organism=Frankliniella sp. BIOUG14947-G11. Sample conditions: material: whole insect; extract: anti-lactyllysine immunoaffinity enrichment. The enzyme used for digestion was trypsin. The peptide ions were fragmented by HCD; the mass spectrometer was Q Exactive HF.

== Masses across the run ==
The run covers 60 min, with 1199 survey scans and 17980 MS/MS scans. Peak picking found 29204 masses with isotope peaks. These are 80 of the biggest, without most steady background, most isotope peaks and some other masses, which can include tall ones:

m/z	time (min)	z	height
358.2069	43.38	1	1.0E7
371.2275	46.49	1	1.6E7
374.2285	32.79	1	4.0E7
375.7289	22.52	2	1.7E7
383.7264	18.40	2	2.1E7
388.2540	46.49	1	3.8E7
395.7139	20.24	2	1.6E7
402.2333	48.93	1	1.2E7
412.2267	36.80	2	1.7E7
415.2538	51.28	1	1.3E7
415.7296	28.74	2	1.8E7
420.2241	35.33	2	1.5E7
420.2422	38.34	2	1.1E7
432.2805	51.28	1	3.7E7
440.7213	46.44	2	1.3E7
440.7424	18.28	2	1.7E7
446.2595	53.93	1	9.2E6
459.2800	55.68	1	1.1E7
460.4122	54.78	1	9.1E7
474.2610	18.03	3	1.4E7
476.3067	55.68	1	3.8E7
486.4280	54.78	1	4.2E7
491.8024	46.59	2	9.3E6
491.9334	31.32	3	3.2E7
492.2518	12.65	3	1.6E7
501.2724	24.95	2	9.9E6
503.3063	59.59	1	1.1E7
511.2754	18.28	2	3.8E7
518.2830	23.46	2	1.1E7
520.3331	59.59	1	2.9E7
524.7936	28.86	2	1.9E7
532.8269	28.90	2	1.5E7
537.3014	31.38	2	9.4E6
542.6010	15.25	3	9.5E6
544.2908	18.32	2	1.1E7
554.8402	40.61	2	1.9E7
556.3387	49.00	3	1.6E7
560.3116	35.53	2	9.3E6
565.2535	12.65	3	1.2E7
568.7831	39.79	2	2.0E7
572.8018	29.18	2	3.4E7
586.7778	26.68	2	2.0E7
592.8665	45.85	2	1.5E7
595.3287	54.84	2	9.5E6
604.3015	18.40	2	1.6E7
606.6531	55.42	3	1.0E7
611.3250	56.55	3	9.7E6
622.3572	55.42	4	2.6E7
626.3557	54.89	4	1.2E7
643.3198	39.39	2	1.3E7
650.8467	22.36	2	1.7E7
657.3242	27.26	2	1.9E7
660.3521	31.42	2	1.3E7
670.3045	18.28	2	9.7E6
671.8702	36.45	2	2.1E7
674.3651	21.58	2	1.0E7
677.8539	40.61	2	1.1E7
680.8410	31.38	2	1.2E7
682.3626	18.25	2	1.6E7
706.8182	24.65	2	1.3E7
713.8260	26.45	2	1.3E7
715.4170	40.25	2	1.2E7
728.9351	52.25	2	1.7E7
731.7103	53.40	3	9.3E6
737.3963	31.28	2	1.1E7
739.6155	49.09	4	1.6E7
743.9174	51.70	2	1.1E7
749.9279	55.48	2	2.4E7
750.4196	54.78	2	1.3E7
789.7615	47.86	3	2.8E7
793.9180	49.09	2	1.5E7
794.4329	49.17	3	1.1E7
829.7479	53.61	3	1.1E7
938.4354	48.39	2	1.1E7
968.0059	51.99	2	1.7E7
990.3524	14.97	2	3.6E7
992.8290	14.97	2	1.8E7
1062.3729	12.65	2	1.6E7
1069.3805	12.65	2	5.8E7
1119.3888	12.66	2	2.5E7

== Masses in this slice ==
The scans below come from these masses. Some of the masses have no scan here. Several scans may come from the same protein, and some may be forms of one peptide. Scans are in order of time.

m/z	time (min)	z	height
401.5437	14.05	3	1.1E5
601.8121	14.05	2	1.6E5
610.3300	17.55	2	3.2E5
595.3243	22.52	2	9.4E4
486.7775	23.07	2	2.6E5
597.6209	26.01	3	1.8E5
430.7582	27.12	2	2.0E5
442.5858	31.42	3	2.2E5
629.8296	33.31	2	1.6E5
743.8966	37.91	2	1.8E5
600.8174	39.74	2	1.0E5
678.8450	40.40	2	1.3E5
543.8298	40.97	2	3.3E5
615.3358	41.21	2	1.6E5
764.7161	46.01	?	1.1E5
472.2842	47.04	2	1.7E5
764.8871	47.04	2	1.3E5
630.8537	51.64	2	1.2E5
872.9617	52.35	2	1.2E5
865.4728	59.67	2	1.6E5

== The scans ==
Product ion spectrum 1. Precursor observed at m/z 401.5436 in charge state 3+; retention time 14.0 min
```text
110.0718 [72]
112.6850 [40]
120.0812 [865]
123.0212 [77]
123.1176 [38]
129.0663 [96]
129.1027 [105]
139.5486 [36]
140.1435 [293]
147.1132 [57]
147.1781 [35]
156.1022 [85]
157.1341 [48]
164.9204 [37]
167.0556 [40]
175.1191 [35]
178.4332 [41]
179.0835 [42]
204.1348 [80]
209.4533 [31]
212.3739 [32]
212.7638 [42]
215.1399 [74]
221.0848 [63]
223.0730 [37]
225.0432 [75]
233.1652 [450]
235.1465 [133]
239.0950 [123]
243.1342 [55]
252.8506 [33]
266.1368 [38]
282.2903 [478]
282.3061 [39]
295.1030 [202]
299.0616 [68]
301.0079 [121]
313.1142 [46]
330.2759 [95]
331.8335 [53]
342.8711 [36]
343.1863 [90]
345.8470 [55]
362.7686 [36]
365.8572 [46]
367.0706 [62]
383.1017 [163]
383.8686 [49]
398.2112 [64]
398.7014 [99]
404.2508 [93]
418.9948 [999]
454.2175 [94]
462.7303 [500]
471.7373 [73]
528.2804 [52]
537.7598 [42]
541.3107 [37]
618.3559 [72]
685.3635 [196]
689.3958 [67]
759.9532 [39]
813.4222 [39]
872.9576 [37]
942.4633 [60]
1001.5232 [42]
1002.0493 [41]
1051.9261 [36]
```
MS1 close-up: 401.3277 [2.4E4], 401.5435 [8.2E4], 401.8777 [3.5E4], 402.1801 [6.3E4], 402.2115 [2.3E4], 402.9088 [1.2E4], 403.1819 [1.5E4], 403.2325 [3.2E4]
Sequences that fit:
1. FIEQGSHK[Lactyl]GK (prob. 0.90)
From: ATP-dependent 6-phosphofructokinase (LOC113217647, A0A6J1TJE4, Frankliniella occidentalis)
Peak identities: y1 at 147.1132; y2 at 204.1348; y3 at 404.2508; y4 at 541.3107; y6 at 685.3635; y6^2+ at 343.1863; y7 at 813.4222; y8 at 942.4633; y8^2+ at 471.7373; y9^2+ at 528.2804; y1-H2O at 129.1027; y7-H2O^2+ at 398.2112; y7-NH3^2+ at 398.7014; y8-H2O^2+ at 462.7303; a2 at 233.1652; H immonium at 110.0718; F immonium at 120.0812

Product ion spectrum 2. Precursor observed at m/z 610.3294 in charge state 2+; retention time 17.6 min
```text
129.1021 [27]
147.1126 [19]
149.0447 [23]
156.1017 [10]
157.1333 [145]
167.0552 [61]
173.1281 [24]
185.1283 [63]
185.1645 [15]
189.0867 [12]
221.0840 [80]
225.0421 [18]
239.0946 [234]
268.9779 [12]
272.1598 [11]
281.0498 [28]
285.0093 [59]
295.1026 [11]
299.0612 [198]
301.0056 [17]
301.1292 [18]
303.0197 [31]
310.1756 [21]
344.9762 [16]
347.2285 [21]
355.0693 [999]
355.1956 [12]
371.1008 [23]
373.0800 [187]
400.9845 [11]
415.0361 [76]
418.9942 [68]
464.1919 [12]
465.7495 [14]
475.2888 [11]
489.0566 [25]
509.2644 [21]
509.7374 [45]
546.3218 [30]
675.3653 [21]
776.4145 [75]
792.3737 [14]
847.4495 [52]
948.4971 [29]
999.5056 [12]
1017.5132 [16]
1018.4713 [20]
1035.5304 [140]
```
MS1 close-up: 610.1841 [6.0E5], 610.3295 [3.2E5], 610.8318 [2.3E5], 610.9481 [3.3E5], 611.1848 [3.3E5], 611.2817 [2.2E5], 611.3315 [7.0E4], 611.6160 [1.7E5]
Sequences that fit:
1. AISTATEAQK[Lactyl]K (prob. 0.90)
From: Multifunctional fusion protein (LOC113205495, A0A9C6XS91, Frankliniella occidentalis)
Peak identities: y1 at 147.1126; y2 at 347.2285; y3 at 475.2888; y4 at 546.3218; y5 at 675.3653; y6 at 776.4145; y7 at 847.4495; y8 at 948.4971; y9 at 1035.5304; b2 at 185.1283; b3 at 272.1598; y1-H2O at 129.1021; y8-H2O^2+ at 465.7495; y9-H2O at 1017.5132; y9-H2O^2+ at 509.2644; b4-H2O at 355.1956; a2 at 157.1333

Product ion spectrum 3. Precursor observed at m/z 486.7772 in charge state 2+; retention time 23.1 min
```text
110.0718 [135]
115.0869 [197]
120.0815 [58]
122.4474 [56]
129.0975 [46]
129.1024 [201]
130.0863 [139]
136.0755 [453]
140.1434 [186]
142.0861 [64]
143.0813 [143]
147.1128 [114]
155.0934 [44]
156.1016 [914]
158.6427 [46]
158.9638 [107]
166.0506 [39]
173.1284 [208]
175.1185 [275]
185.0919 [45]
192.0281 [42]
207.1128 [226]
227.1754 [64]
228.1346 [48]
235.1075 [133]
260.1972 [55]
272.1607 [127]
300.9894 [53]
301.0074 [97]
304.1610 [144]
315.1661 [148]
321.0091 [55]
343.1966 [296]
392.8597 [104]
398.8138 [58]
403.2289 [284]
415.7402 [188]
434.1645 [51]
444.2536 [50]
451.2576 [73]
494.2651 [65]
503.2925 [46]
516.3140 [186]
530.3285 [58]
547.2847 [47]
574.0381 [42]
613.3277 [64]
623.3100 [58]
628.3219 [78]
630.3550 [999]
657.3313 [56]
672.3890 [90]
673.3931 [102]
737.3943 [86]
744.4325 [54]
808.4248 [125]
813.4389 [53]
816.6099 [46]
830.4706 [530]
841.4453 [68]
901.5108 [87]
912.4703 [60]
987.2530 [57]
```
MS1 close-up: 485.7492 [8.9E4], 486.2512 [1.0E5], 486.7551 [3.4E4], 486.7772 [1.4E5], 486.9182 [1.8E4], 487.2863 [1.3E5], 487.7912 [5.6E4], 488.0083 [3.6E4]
Sequences that fit:
1. AAK[Lactyl]NLVER (prob. 0.90)
From: ATP-dependent 6-phosphofructokinase (LOC113217647, A0A6J1TJE4, Frankliniella occidentalis)
Peak identities: y1 at 175.1185; y2 at 304.1610; y3 at 403.2289; y4 at 516.3140; y5 at 630.3550; y6 at 830.4706; y6^2+ at 415.7402; y7 at 901.5108; y7^2+ at 451.2576; b2 at 143.0813; b3 at 343.1966; y5-NH3 at 613.3277; y6-NH3 at 813.4389; a2 at 115.0869

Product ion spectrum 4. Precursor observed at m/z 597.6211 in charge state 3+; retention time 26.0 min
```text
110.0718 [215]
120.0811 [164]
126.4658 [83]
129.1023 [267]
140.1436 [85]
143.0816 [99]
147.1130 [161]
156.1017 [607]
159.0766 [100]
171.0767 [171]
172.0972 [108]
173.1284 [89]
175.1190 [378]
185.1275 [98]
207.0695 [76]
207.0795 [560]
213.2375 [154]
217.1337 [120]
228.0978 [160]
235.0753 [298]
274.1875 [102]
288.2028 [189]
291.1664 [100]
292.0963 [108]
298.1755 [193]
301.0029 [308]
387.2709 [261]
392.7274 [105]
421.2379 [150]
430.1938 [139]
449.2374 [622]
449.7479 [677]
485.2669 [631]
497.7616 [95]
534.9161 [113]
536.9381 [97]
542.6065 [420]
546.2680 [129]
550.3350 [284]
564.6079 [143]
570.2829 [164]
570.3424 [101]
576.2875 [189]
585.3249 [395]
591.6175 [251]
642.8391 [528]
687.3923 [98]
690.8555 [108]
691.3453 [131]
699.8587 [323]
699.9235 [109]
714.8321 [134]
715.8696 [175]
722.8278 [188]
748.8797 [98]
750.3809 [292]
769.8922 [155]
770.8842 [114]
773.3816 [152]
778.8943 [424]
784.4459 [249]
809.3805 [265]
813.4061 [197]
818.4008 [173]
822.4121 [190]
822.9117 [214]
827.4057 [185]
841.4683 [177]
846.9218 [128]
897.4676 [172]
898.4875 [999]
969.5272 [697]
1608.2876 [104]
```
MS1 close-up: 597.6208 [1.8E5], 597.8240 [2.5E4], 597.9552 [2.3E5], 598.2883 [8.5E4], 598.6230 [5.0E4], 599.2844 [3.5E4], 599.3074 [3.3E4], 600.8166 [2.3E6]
Sequences that fit:
1. M[Oxidation]SGTNDK[Lactyl]AGGPHYVLR (prob. 0.90)
From: Multifunctional fusion protein (LOC113205495, A0A9C6XS91, Frankliniella occidentalis)
Peak identities: y1 at 175.1190; y2 at 288.2028; y3 at 387.2709; y4 at 550.3350; y5 at 687.3923; y6 at 784.4459; y6^2+ at 392.7274; y7 at 841.4683; y7^2+ at 421.2379; y8 at 898.4875; y8^2+ at 449.7479; y9 at 969.5272; y9^2+ at 485.2669; y10^2+ at 585.3249; y11^2+ at 642.8391; y12^2+ at 699.8587; y13^2+ at 750.3809; y14^2+ at 778.8943; y15^2+ at 822.4121; b2 at 235.0753; b3 at 292.0963; y12-H2O^2+ at 690.8555; y12-NH3^2+ at 691.3453; y14-H2O^2+ at 769.8922; y15-H2O^2+ at 813.4061; b2-CH4SO at 171.0767; b3-CH4SO at 228.0978; a2 at 207.0795; precursor-CH4SO^3+ at 576.2875; precursor-H2O^3+ at 591.6175; int(GT) at 159.0766; int(NDK[Lactyl]) at 430.1938; H immonium at 110.0718; y15^2+ M+1 at 822.9117

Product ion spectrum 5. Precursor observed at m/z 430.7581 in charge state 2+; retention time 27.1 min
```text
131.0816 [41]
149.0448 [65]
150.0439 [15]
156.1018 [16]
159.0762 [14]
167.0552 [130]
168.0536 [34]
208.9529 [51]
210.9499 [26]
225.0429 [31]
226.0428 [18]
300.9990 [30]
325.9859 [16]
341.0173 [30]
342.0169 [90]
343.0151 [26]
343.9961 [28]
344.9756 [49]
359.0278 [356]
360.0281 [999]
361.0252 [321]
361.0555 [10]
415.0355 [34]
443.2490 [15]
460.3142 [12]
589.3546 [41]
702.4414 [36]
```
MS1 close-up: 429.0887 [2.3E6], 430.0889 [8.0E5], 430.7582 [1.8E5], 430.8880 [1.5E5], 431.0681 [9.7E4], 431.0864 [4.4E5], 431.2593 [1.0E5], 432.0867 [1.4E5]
Sequences that fit:
1. SAIEK[Lactyl]LK (prob. 0.30)
2. SAIEKLK[Lactyl] (prob. 0.10)
From: Multifunctional fusion protein (LOC113205495, A0A9C6XS91, Frankliniella occidentalis), if the peptide is right
Peak identities (top candidate): y3 at 460.3142; y4 at 589.3546; y5 at 702.4414; b2 at 159.0762; a2 at 131.0816

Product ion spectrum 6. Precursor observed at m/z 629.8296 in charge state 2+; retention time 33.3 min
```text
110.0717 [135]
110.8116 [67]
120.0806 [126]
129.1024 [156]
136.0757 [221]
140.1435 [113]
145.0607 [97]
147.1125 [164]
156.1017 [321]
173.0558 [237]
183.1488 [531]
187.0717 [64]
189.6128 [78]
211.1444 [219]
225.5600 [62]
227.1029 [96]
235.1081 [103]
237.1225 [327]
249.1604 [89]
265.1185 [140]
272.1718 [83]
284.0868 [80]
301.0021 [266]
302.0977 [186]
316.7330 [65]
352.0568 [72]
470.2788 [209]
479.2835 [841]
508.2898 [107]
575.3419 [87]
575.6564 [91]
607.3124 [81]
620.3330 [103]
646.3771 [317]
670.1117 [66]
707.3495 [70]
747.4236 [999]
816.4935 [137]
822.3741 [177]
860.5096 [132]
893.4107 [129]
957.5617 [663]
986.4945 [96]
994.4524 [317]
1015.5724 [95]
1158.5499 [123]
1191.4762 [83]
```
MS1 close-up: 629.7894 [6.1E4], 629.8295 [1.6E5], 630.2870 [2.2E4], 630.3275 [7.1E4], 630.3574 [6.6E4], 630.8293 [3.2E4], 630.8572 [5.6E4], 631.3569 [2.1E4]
Sequences that fit:
1. DGEPITAEK[Lactyl]VK (prob. 0.90)
From: ATP-dependent 6-phosphofructokinase (LOC113217647, A0A6J1TJE4, Frankliniella occidentalis)
Peak identities: y1 at 147.1125; y4 at 575.3419; y5 at 646.3771; y6 at 747.4236; y7 at 860.5096; y8 at 957.5617; y8^2+ at 479.2835; b2 at 173.0558; b3 at 302.0977; y1-H2O at 129.1024; y8-H2O^2+ at 470.2788; b3-H2O at 284.0868; a2 at 145.0607; int(PI-CO) at 183.1488; int(GE) at 187.0717; int(PI) at 211.1444; int(EP) at 227.1029

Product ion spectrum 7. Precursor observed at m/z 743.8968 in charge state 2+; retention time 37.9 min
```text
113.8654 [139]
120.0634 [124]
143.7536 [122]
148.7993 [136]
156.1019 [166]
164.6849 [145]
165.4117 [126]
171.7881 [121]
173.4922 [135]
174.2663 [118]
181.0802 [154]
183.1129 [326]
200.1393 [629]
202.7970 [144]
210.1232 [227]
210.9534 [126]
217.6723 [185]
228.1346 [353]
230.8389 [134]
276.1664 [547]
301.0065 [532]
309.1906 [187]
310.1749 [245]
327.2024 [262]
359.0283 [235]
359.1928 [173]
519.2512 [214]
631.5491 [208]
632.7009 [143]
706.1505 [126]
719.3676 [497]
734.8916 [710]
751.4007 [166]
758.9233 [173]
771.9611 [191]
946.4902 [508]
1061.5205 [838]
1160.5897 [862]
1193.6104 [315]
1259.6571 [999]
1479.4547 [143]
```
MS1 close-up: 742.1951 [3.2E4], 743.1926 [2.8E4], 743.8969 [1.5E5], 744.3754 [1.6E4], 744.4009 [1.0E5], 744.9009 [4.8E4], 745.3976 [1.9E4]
Sequences that fit:
1. QVVVDNLK[Lactyl]QDTR (prob. 0.90)
From: ATP-dependent 6-phosphofructokinase (LOC113217647, A0A6J1TJE4, Frankliniella occidentalis)
Peak identities: y2 at 276.1664; y4 at 519.2512; y5 at 719.3676; y7 at 946.4902; y8 at 1061.5205; y9 at 1160.5897; y10 at 1259.6571; b2 at 228.1346; b3 at 327.2024; b2-H2O at 210.1232; b3-H2O at 309.1906; b3-NH3 at 310.1749; b7-NH3 at 751.4007; b10-H2O at 1193.6104; a2 at 200.1393; precursor-H2O^2+ at 734.8916

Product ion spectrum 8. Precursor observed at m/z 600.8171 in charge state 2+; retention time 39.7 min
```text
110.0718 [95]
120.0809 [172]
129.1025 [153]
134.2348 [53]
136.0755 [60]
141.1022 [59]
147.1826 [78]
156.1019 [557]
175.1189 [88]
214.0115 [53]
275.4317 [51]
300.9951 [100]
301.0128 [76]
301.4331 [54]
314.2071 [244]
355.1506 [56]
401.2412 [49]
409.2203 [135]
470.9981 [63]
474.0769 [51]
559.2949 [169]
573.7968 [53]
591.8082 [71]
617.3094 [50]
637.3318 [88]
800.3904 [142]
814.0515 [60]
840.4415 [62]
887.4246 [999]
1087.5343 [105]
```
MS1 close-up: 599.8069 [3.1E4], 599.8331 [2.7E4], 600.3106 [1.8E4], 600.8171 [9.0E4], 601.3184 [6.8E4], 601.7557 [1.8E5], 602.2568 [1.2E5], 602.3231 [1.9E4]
Sequences that fit:
1. IK[Lactyl]SYIDYAR (prob. 0.90)
From: Multifunctional fusion protein (LOC113205495, A0A9C6XS91, Frankliniella occidentalis)
Peak identities: y1 at 175.1189; y3 at 409.2203; y5 at 637.3318; y6 at 800.3904; y7 at 887.4246; y8 at 1087.5343; b2 at 314.2071; b3 at 401.2412; precursor-H2O^2+ at 591.8082; Y immonium at 136.0755

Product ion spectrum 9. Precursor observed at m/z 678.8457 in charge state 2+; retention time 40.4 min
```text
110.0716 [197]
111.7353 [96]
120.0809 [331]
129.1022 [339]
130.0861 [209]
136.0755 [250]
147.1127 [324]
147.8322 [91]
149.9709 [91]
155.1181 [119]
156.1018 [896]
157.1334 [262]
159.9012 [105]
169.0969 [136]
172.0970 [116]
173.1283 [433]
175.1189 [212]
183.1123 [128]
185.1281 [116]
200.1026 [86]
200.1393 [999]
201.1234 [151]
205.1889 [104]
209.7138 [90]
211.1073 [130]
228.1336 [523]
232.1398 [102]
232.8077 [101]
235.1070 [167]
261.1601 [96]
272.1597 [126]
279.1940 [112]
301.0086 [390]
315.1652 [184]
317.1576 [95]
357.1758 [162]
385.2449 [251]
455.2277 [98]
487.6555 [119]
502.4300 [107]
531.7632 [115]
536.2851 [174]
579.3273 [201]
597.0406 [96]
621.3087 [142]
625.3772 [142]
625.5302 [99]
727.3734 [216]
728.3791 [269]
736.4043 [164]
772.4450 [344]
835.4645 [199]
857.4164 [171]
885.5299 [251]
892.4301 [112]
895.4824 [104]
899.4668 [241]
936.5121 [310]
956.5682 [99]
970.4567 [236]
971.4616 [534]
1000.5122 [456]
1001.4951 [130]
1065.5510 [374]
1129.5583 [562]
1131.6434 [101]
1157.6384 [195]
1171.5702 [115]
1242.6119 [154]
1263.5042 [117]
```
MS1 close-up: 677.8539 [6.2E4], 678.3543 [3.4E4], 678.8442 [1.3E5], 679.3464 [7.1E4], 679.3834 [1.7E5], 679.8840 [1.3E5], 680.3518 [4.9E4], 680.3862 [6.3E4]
Sequences that fit:
1. NLETYK[Lactyl]M[Oxidation]LTR (prob. 0.90)
From: ATP-dependent 6-phosphofructokinase (LOC113217647, A0A6J1TJE4, Frankliniella occidentalis)
Peak identities: y1 at 175.1189; y4 at 536.2851; y5 at 736.4043; y6 at 899.4668; y7 at 1000.5122; y8 at 1129.5583; b2 at 228.1336; b3 at 357.1758; y6-CH4SO at 835.4645; y7-CH4SO at 936.5121; y8-CH4SO at 1065.5510; b2-NH3 at 211.1073; a2 at 200.1393; Y immonium at 136.0755

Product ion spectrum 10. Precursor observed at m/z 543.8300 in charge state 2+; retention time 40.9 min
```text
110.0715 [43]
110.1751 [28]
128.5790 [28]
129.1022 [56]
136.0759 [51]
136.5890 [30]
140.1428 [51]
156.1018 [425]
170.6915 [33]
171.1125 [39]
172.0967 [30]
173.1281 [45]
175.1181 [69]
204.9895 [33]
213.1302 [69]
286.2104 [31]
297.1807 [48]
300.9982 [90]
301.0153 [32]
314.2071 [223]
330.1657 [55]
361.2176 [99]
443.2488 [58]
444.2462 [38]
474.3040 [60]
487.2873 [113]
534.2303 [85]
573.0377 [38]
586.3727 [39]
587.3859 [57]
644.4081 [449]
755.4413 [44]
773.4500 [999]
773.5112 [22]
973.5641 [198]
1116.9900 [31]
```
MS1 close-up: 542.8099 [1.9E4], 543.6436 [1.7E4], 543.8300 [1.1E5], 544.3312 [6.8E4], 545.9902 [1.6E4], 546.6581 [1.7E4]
Sequences that fit:
1. IK[Lactyl]EGLISVR (prob. 0.90)
From: Multifunctional fusion protein (LOC113205495, A0A9C6XS91, Frankliniella occidentalis)
Peak identities: y1 at 175.1181; y3 at 361.2176; y4 at 474.3040; y5 at 587.3859; y6 at 644.4081; y7 at 773.4500; y8 at 973.5641; y8^2+ at 487.2873; b2 at 314.2071; b3 at 443.2488; y7-H2O at 755.4413; b2-NH3 at 297.1807; a2 at 286.2104; int(GL) at 171.1125; int(K[Lactyl]E) at 330.1657

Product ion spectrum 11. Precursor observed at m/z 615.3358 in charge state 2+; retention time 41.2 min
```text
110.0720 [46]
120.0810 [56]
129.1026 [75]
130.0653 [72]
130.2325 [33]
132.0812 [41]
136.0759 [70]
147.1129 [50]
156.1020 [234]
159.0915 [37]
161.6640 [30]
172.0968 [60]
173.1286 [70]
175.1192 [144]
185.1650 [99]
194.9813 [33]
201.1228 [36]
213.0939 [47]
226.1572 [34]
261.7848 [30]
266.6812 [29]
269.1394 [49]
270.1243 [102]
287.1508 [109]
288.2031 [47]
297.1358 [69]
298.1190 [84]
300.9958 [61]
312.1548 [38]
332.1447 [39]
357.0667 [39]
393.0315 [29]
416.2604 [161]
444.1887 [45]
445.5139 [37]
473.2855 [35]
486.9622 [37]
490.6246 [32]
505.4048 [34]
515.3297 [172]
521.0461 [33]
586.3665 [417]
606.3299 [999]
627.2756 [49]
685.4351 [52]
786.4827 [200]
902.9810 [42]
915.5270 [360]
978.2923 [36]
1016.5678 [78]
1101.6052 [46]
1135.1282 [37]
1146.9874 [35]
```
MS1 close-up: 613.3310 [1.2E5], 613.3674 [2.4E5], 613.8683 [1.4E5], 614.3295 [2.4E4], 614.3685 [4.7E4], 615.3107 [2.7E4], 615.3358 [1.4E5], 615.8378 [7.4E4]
Sequences that fit:
1. QWEK[Lactyl]AVQLR (prob. 0.90)
From: ATP-dependent 6-phosphofructokinase (LOC113217647, A0A6J1TJE4, Frankliniella occidentalis)
Peak identities: y1 at 175.1192; y2 at 288.2031; y3 at 416.2604; y4 at 515.3297; y5 at 586.3665; y6 at 786.4827; y7 at 915.5270; y8 at 1101.6052; b3 at 444.1887; b2-H2O at 297.1358; b2-NH3 at 298.1190; b4-NH3 at 627.2756; a2 at 287.1508; precursor-H2O^2+ at 606.3299; W immonium at 159.0915

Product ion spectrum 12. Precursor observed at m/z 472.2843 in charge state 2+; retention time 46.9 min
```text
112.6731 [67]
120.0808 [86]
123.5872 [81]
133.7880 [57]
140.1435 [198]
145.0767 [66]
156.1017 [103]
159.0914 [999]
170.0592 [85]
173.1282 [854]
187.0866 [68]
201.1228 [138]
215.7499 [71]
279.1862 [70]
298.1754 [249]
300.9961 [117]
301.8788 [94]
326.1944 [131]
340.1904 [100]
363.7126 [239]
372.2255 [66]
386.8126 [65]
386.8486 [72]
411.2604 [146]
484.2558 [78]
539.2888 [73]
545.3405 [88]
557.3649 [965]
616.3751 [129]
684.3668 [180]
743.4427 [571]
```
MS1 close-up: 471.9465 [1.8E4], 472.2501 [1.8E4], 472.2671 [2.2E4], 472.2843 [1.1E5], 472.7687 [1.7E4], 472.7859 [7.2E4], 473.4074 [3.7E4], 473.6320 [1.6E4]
Sequences that fit:
1. SLWPK[Lactyl]IK (prob. 0.50)
2. SLWPKIK[Lactyl] (prob. 0.40)
From: Multifunctional fusion protein (LOC113205495, A0A9C6XS91, Frankliniella occidentalis)
Peak identities (top candidate): y4 at 557.3649; y4^2+ at 279.1862; y5 at 743.4427; y5^2+ at 372.2255; b2 at 201.1228; b4 at 484.2558; b5 at 684.3668; y5-NH3^2+ at 363.7126; a2 at 173.1282; int(PK[Lactyl]) at 298.1754; int(PK[Lactyl]I) at 411.2604; W immonium at 159.0914

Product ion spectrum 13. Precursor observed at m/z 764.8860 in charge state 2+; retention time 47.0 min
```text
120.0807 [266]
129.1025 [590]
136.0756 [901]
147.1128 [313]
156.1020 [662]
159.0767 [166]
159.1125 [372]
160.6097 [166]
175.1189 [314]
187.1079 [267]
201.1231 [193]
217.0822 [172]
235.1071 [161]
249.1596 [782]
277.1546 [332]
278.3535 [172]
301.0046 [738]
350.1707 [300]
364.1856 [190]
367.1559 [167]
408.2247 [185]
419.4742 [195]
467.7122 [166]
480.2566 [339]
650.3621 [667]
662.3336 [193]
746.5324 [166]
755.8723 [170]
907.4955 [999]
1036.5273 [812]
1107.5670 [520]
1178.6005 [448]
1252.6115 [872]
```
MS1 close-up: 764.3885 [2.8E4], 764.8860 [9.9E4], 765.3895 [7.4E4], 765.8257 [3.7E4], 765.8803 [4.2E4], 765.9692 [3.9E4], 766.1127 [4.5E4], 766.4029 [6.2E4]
Sequences that fit:
1. LYSEEGK[Lactyl]GLFSAR (prob. 0.90)
From: ATP-dependent 6-phosphofructokinase (LOC113217647, A0A6J1TJE4, Frankliniella occidentalis)
Peak identities: y1 at 175.1189; y4 at 480.2566; y6 at 650.3621; y8 at 907.4955; y11 at 1252.6115; b2 at 277.1546; b3 at 364.1856; a2 at 249.1596; precursor-H2O^2+ at 755.8723; int(SA) at 159.0767; int(SE) at 217.0822; int(FS) at 235.1071; F immonium at 120.0807; Y immonium at 136.0756

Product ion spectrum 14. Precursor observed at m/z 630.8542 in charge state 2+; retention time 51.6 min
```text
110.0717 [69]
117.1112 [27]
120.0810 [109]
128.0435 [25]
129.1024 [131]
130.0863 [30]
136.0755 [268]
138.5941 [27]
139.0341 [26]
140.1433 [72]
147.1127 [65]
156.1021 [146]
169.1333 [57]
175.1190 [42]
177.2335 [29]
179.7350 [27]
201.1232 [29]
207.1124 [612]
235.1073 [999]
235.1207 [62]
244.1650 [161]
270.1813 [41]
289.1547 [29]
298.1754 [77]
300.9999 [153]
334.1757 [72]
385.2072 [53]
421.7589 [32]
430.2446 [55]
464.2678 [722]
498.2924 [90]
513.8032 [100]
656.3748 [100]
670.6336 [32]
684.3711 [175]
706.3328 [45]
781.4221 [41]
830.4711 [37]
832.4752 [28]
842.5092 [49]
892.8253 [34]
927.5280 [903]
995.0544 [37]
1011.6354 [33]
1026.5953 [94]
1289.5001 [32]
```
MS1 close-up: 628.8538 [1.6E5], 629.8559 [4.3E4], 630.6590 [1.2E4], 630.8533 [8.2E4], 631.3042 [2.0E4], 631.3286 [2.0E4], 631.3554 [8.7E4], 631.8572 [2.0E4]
Sequences that fit:
1. AYVPK[Lactyl]SLWPK (prob. 0.90)
From: Multifunctional fusion protein (LOC113205495, A0A9C6XS91, Frankliniella occidentalis)
Peak identities: y1 at 147.1127; y2 at 244.1650; y3 at 430.2446; y6 at 830.4711; y7 at 927.5280; y7^2+ at 464.2678; y8 at 1026.5953; y8^2+ at 513.8032; b2 at 235.1073; b3 at 334.1757; y1-H2O at 129.1024; y1-NH3 at 130.0863; a2 at 207.1124; int(SL) at 201.1232; int(PK[Lactyl]-CO) at 270.1813; int(PK[Lactyl]) at 298.1754; int(PK[Lactyl]S) at 385.2072; int(PK[Lactyl]SL) at 498.2924; int(PK[Lactyl]SLW) at 684.3711; int(PK[Lactyl]SLWP) at 781.4221; Y immonium at 136.0755

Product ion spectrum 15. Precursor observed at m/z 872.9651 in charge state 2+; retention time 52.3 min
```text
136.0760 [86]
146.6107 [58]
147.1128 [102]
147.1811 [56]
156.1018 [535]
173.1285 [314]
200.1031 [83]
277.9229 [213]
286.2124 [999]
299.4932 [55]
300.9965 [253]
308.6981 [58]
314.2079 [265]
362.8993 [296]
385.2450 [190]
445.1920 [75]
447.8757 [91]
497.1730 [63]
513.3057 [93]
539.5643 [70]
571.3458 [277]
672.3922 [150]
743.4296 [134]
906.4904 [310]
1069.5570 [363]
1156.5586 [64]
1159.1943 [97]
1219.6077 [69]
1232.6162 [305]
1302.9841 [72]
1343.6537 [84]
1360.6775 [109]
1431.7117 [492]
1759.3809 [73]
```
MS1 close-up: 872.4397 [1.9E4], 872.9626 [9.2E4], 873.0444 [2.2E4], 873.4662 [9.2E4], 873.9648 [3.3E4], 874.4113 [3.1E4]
Sequences that fit:
1. K[Lactyl]IAQYYYATPDLVK (prob. 0.90)
From: Multifunctional fusion protein (LOC113205495, A0A9C6XS91, Frankliniella occidentalis)
Peak identities: y1 at 147.1128; y5 at 571.3458; y6 at 672.3922; y7 at 743.4296; y8 at 906.4904; y9 at 1069.5570; y10 at 1232.6162; y11 at 1360.6775; y12 at 1431.7117; b2 at 314.2079; b3 at 385.2450; b4 at 513.3057; y11-NH3 at 1343.6537; b9-H2O at 1156.5586; a1 at 173.1285; a2 at 286.2124; int(AQ) at 200.1031; Y immonium at 136.0760

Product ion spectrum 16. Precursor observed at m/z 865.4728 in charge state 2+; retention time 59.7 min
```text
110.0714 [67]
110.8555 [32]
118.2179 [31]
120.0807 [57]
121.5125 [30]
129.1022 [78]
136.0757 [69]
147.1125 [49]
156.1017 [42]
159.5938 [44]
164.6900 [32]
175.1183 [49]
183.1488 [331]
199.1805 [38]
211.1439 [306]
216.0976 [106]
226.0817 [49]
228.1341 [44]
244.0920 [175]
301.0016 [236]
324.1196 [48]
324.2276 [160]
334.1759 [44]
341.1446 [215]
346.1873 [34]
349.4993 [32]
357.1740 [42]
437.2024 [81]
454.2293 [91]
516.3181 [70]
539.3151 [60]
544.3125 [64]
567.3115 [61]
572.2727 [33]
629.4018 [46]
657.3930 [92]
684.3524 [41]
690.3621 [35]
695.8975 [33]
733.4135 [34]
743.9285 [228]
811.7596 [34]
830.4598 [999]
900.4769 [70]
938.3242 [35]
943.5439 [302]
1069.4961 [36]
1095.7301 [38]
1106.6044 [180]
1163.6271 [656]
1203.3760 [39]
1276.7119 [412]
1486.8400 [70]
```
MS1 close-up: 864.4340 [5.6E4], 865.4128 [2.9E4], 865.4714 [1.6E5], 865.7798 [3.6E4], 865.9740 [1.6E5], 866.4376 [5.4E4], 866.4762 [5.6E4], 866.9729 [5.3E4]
Sequences that fit:
1. NEPILGYLPGSK[Lactyl]ELK (prob. 0.85)
From: Multifunctional fusion protein (LOC113205495, A0A9C6XS91, Frankliniella occidentalis)
Peak identities: y1 at 147.1125; y6 at 733.4135; y7 at 830.4598; y8 at 943.5439; y9 at 1106.6044; y10 at 1163.6271; y11 at 1276.7119; y13 at 1486.8400; y13^2+ at 743.9285; b2 at 244.0920; b3 at 341.1446; b4 at 454.2293; b5 at 567.3115; b8 at 900.4769; y1-H2O at 129.1022; b2-H2O at 226.0817; b3-NH3 at 324.1196; b4-NH3 at 437.2024; a2 at 216.0976; a5 at 539.3151; int(PI-CO) at 183.1488; int(PI) at 211.1439; int(PIL) at 324.2276; int(LGY) at 334.1759; int(PILGY) at 544.3125; int(PILGYL) at 657.3930; int(PGSK[Lactyl]EL) at 684.3524; Y immonium at 136.0757

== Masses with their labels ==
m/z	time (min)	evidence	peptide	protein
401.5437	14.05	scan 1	FIEQGSHK[Lactyl]GK	ATP-dependent 6-phosphofructokinase (A0A6J1TJE4)
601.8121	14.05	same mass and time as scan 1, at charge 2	FIEQGSHK[Lactyl]GK	ATP-dependent 6-phosphofructokinase (A0A6J1TJE4)
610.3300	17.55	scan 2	AISTATEAQK[Lactyl]K	Multifunctional fusion protein (A0A9C6XS91)
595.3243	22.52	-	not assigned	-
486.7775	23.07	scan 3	AAK[Lactyl]NLVER	ATP-dependent 6-phosphofructokinase (A0A6J1TJE4)
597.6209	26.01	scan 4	M[Oxidation]SGTNDK[Lactyl]AGGPHYVLR	Multifunctional fusion protein (A0A9C6XS91)
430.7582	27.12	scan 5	SAIEK[Lactyl]LK (only a guess)	Multifunctional fusion protein (A0A9C6XS91), if the peptide is right
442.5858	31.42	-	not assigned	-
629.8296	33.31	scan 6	DGEPITAEK[Lactyl]VK	ATP-dependent 6-phosphofructokinase (A0A6J1TJE4)
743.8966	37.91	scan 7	QVVVDNLK[Lactyl]QDTR	ATP-dependent 6-phosphofructokinase (A0A6J1TJE4)
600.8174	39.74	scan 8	IK[Lactyl]SYIDYAR	Multifunctional fusion protein (A0A9C6XS91)
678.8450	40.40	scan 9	NLETYK[Lactyl]M[Oxidation]LTR	ATP-dependent 6-phosphofructokinase (A0A6J1TJE4)
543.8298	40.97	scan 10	IK[Lactyl]EGLISVR	Multifunctional fusion protein (A0A9C6XS91)
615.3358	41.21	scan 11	QWEK[Lactyl]AVQLR	ATP-dependent 6-phosphofructokinase (A0A6J1TJE4)
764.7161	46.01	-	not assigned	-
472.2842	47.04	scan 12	SLWPK[Lactyl]IK (site uncertain)	Multifunctional fusion protein (A0A9C6XS91)
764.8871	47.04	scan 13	LYSEEGK[Lactyl]GLFSAR	ATP-dependent 6-phosphofructokinase (A0A6J1TJE4)
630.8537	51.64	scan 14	AYVPK[Lactyl]SLWPK	Multifunctional fusion protein (A0A9C6XS91)
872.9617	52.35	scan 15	K[Lactyl]IAQYYYATPDLVK	Multifunctional fusion protein (A0A9C6XS91)
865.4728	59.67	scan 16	NEPILGYLPGSK[Lactyl]ELK	Multifunctional fusion protein (A0A9C6XS91)

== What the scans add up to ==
- Scans 1, 3, 6, 7, 9, 11 and 13: 7 peptides of ATP-dependent 6-phosphofructokinase (LOC113217647, A0A6J1TJE4, Frankliniella occidentalis). These scans cover residues 9-18, 103-110, 272-294, 368-376, 383-392 and 664-676 of its 802 residues.
- Scans 2, 4, 8, 10, 12, 14, 15 and 16: 8 peptides of Multifunctional fusion protein (LOC113205495, A0A9C6XS91, Frankliniella occidentalis). These scans cover residues 36-50, 92-105, 107-117, 358-376, 403-411 and 528-543 of its 567 residues. Scan 5 may belong here too.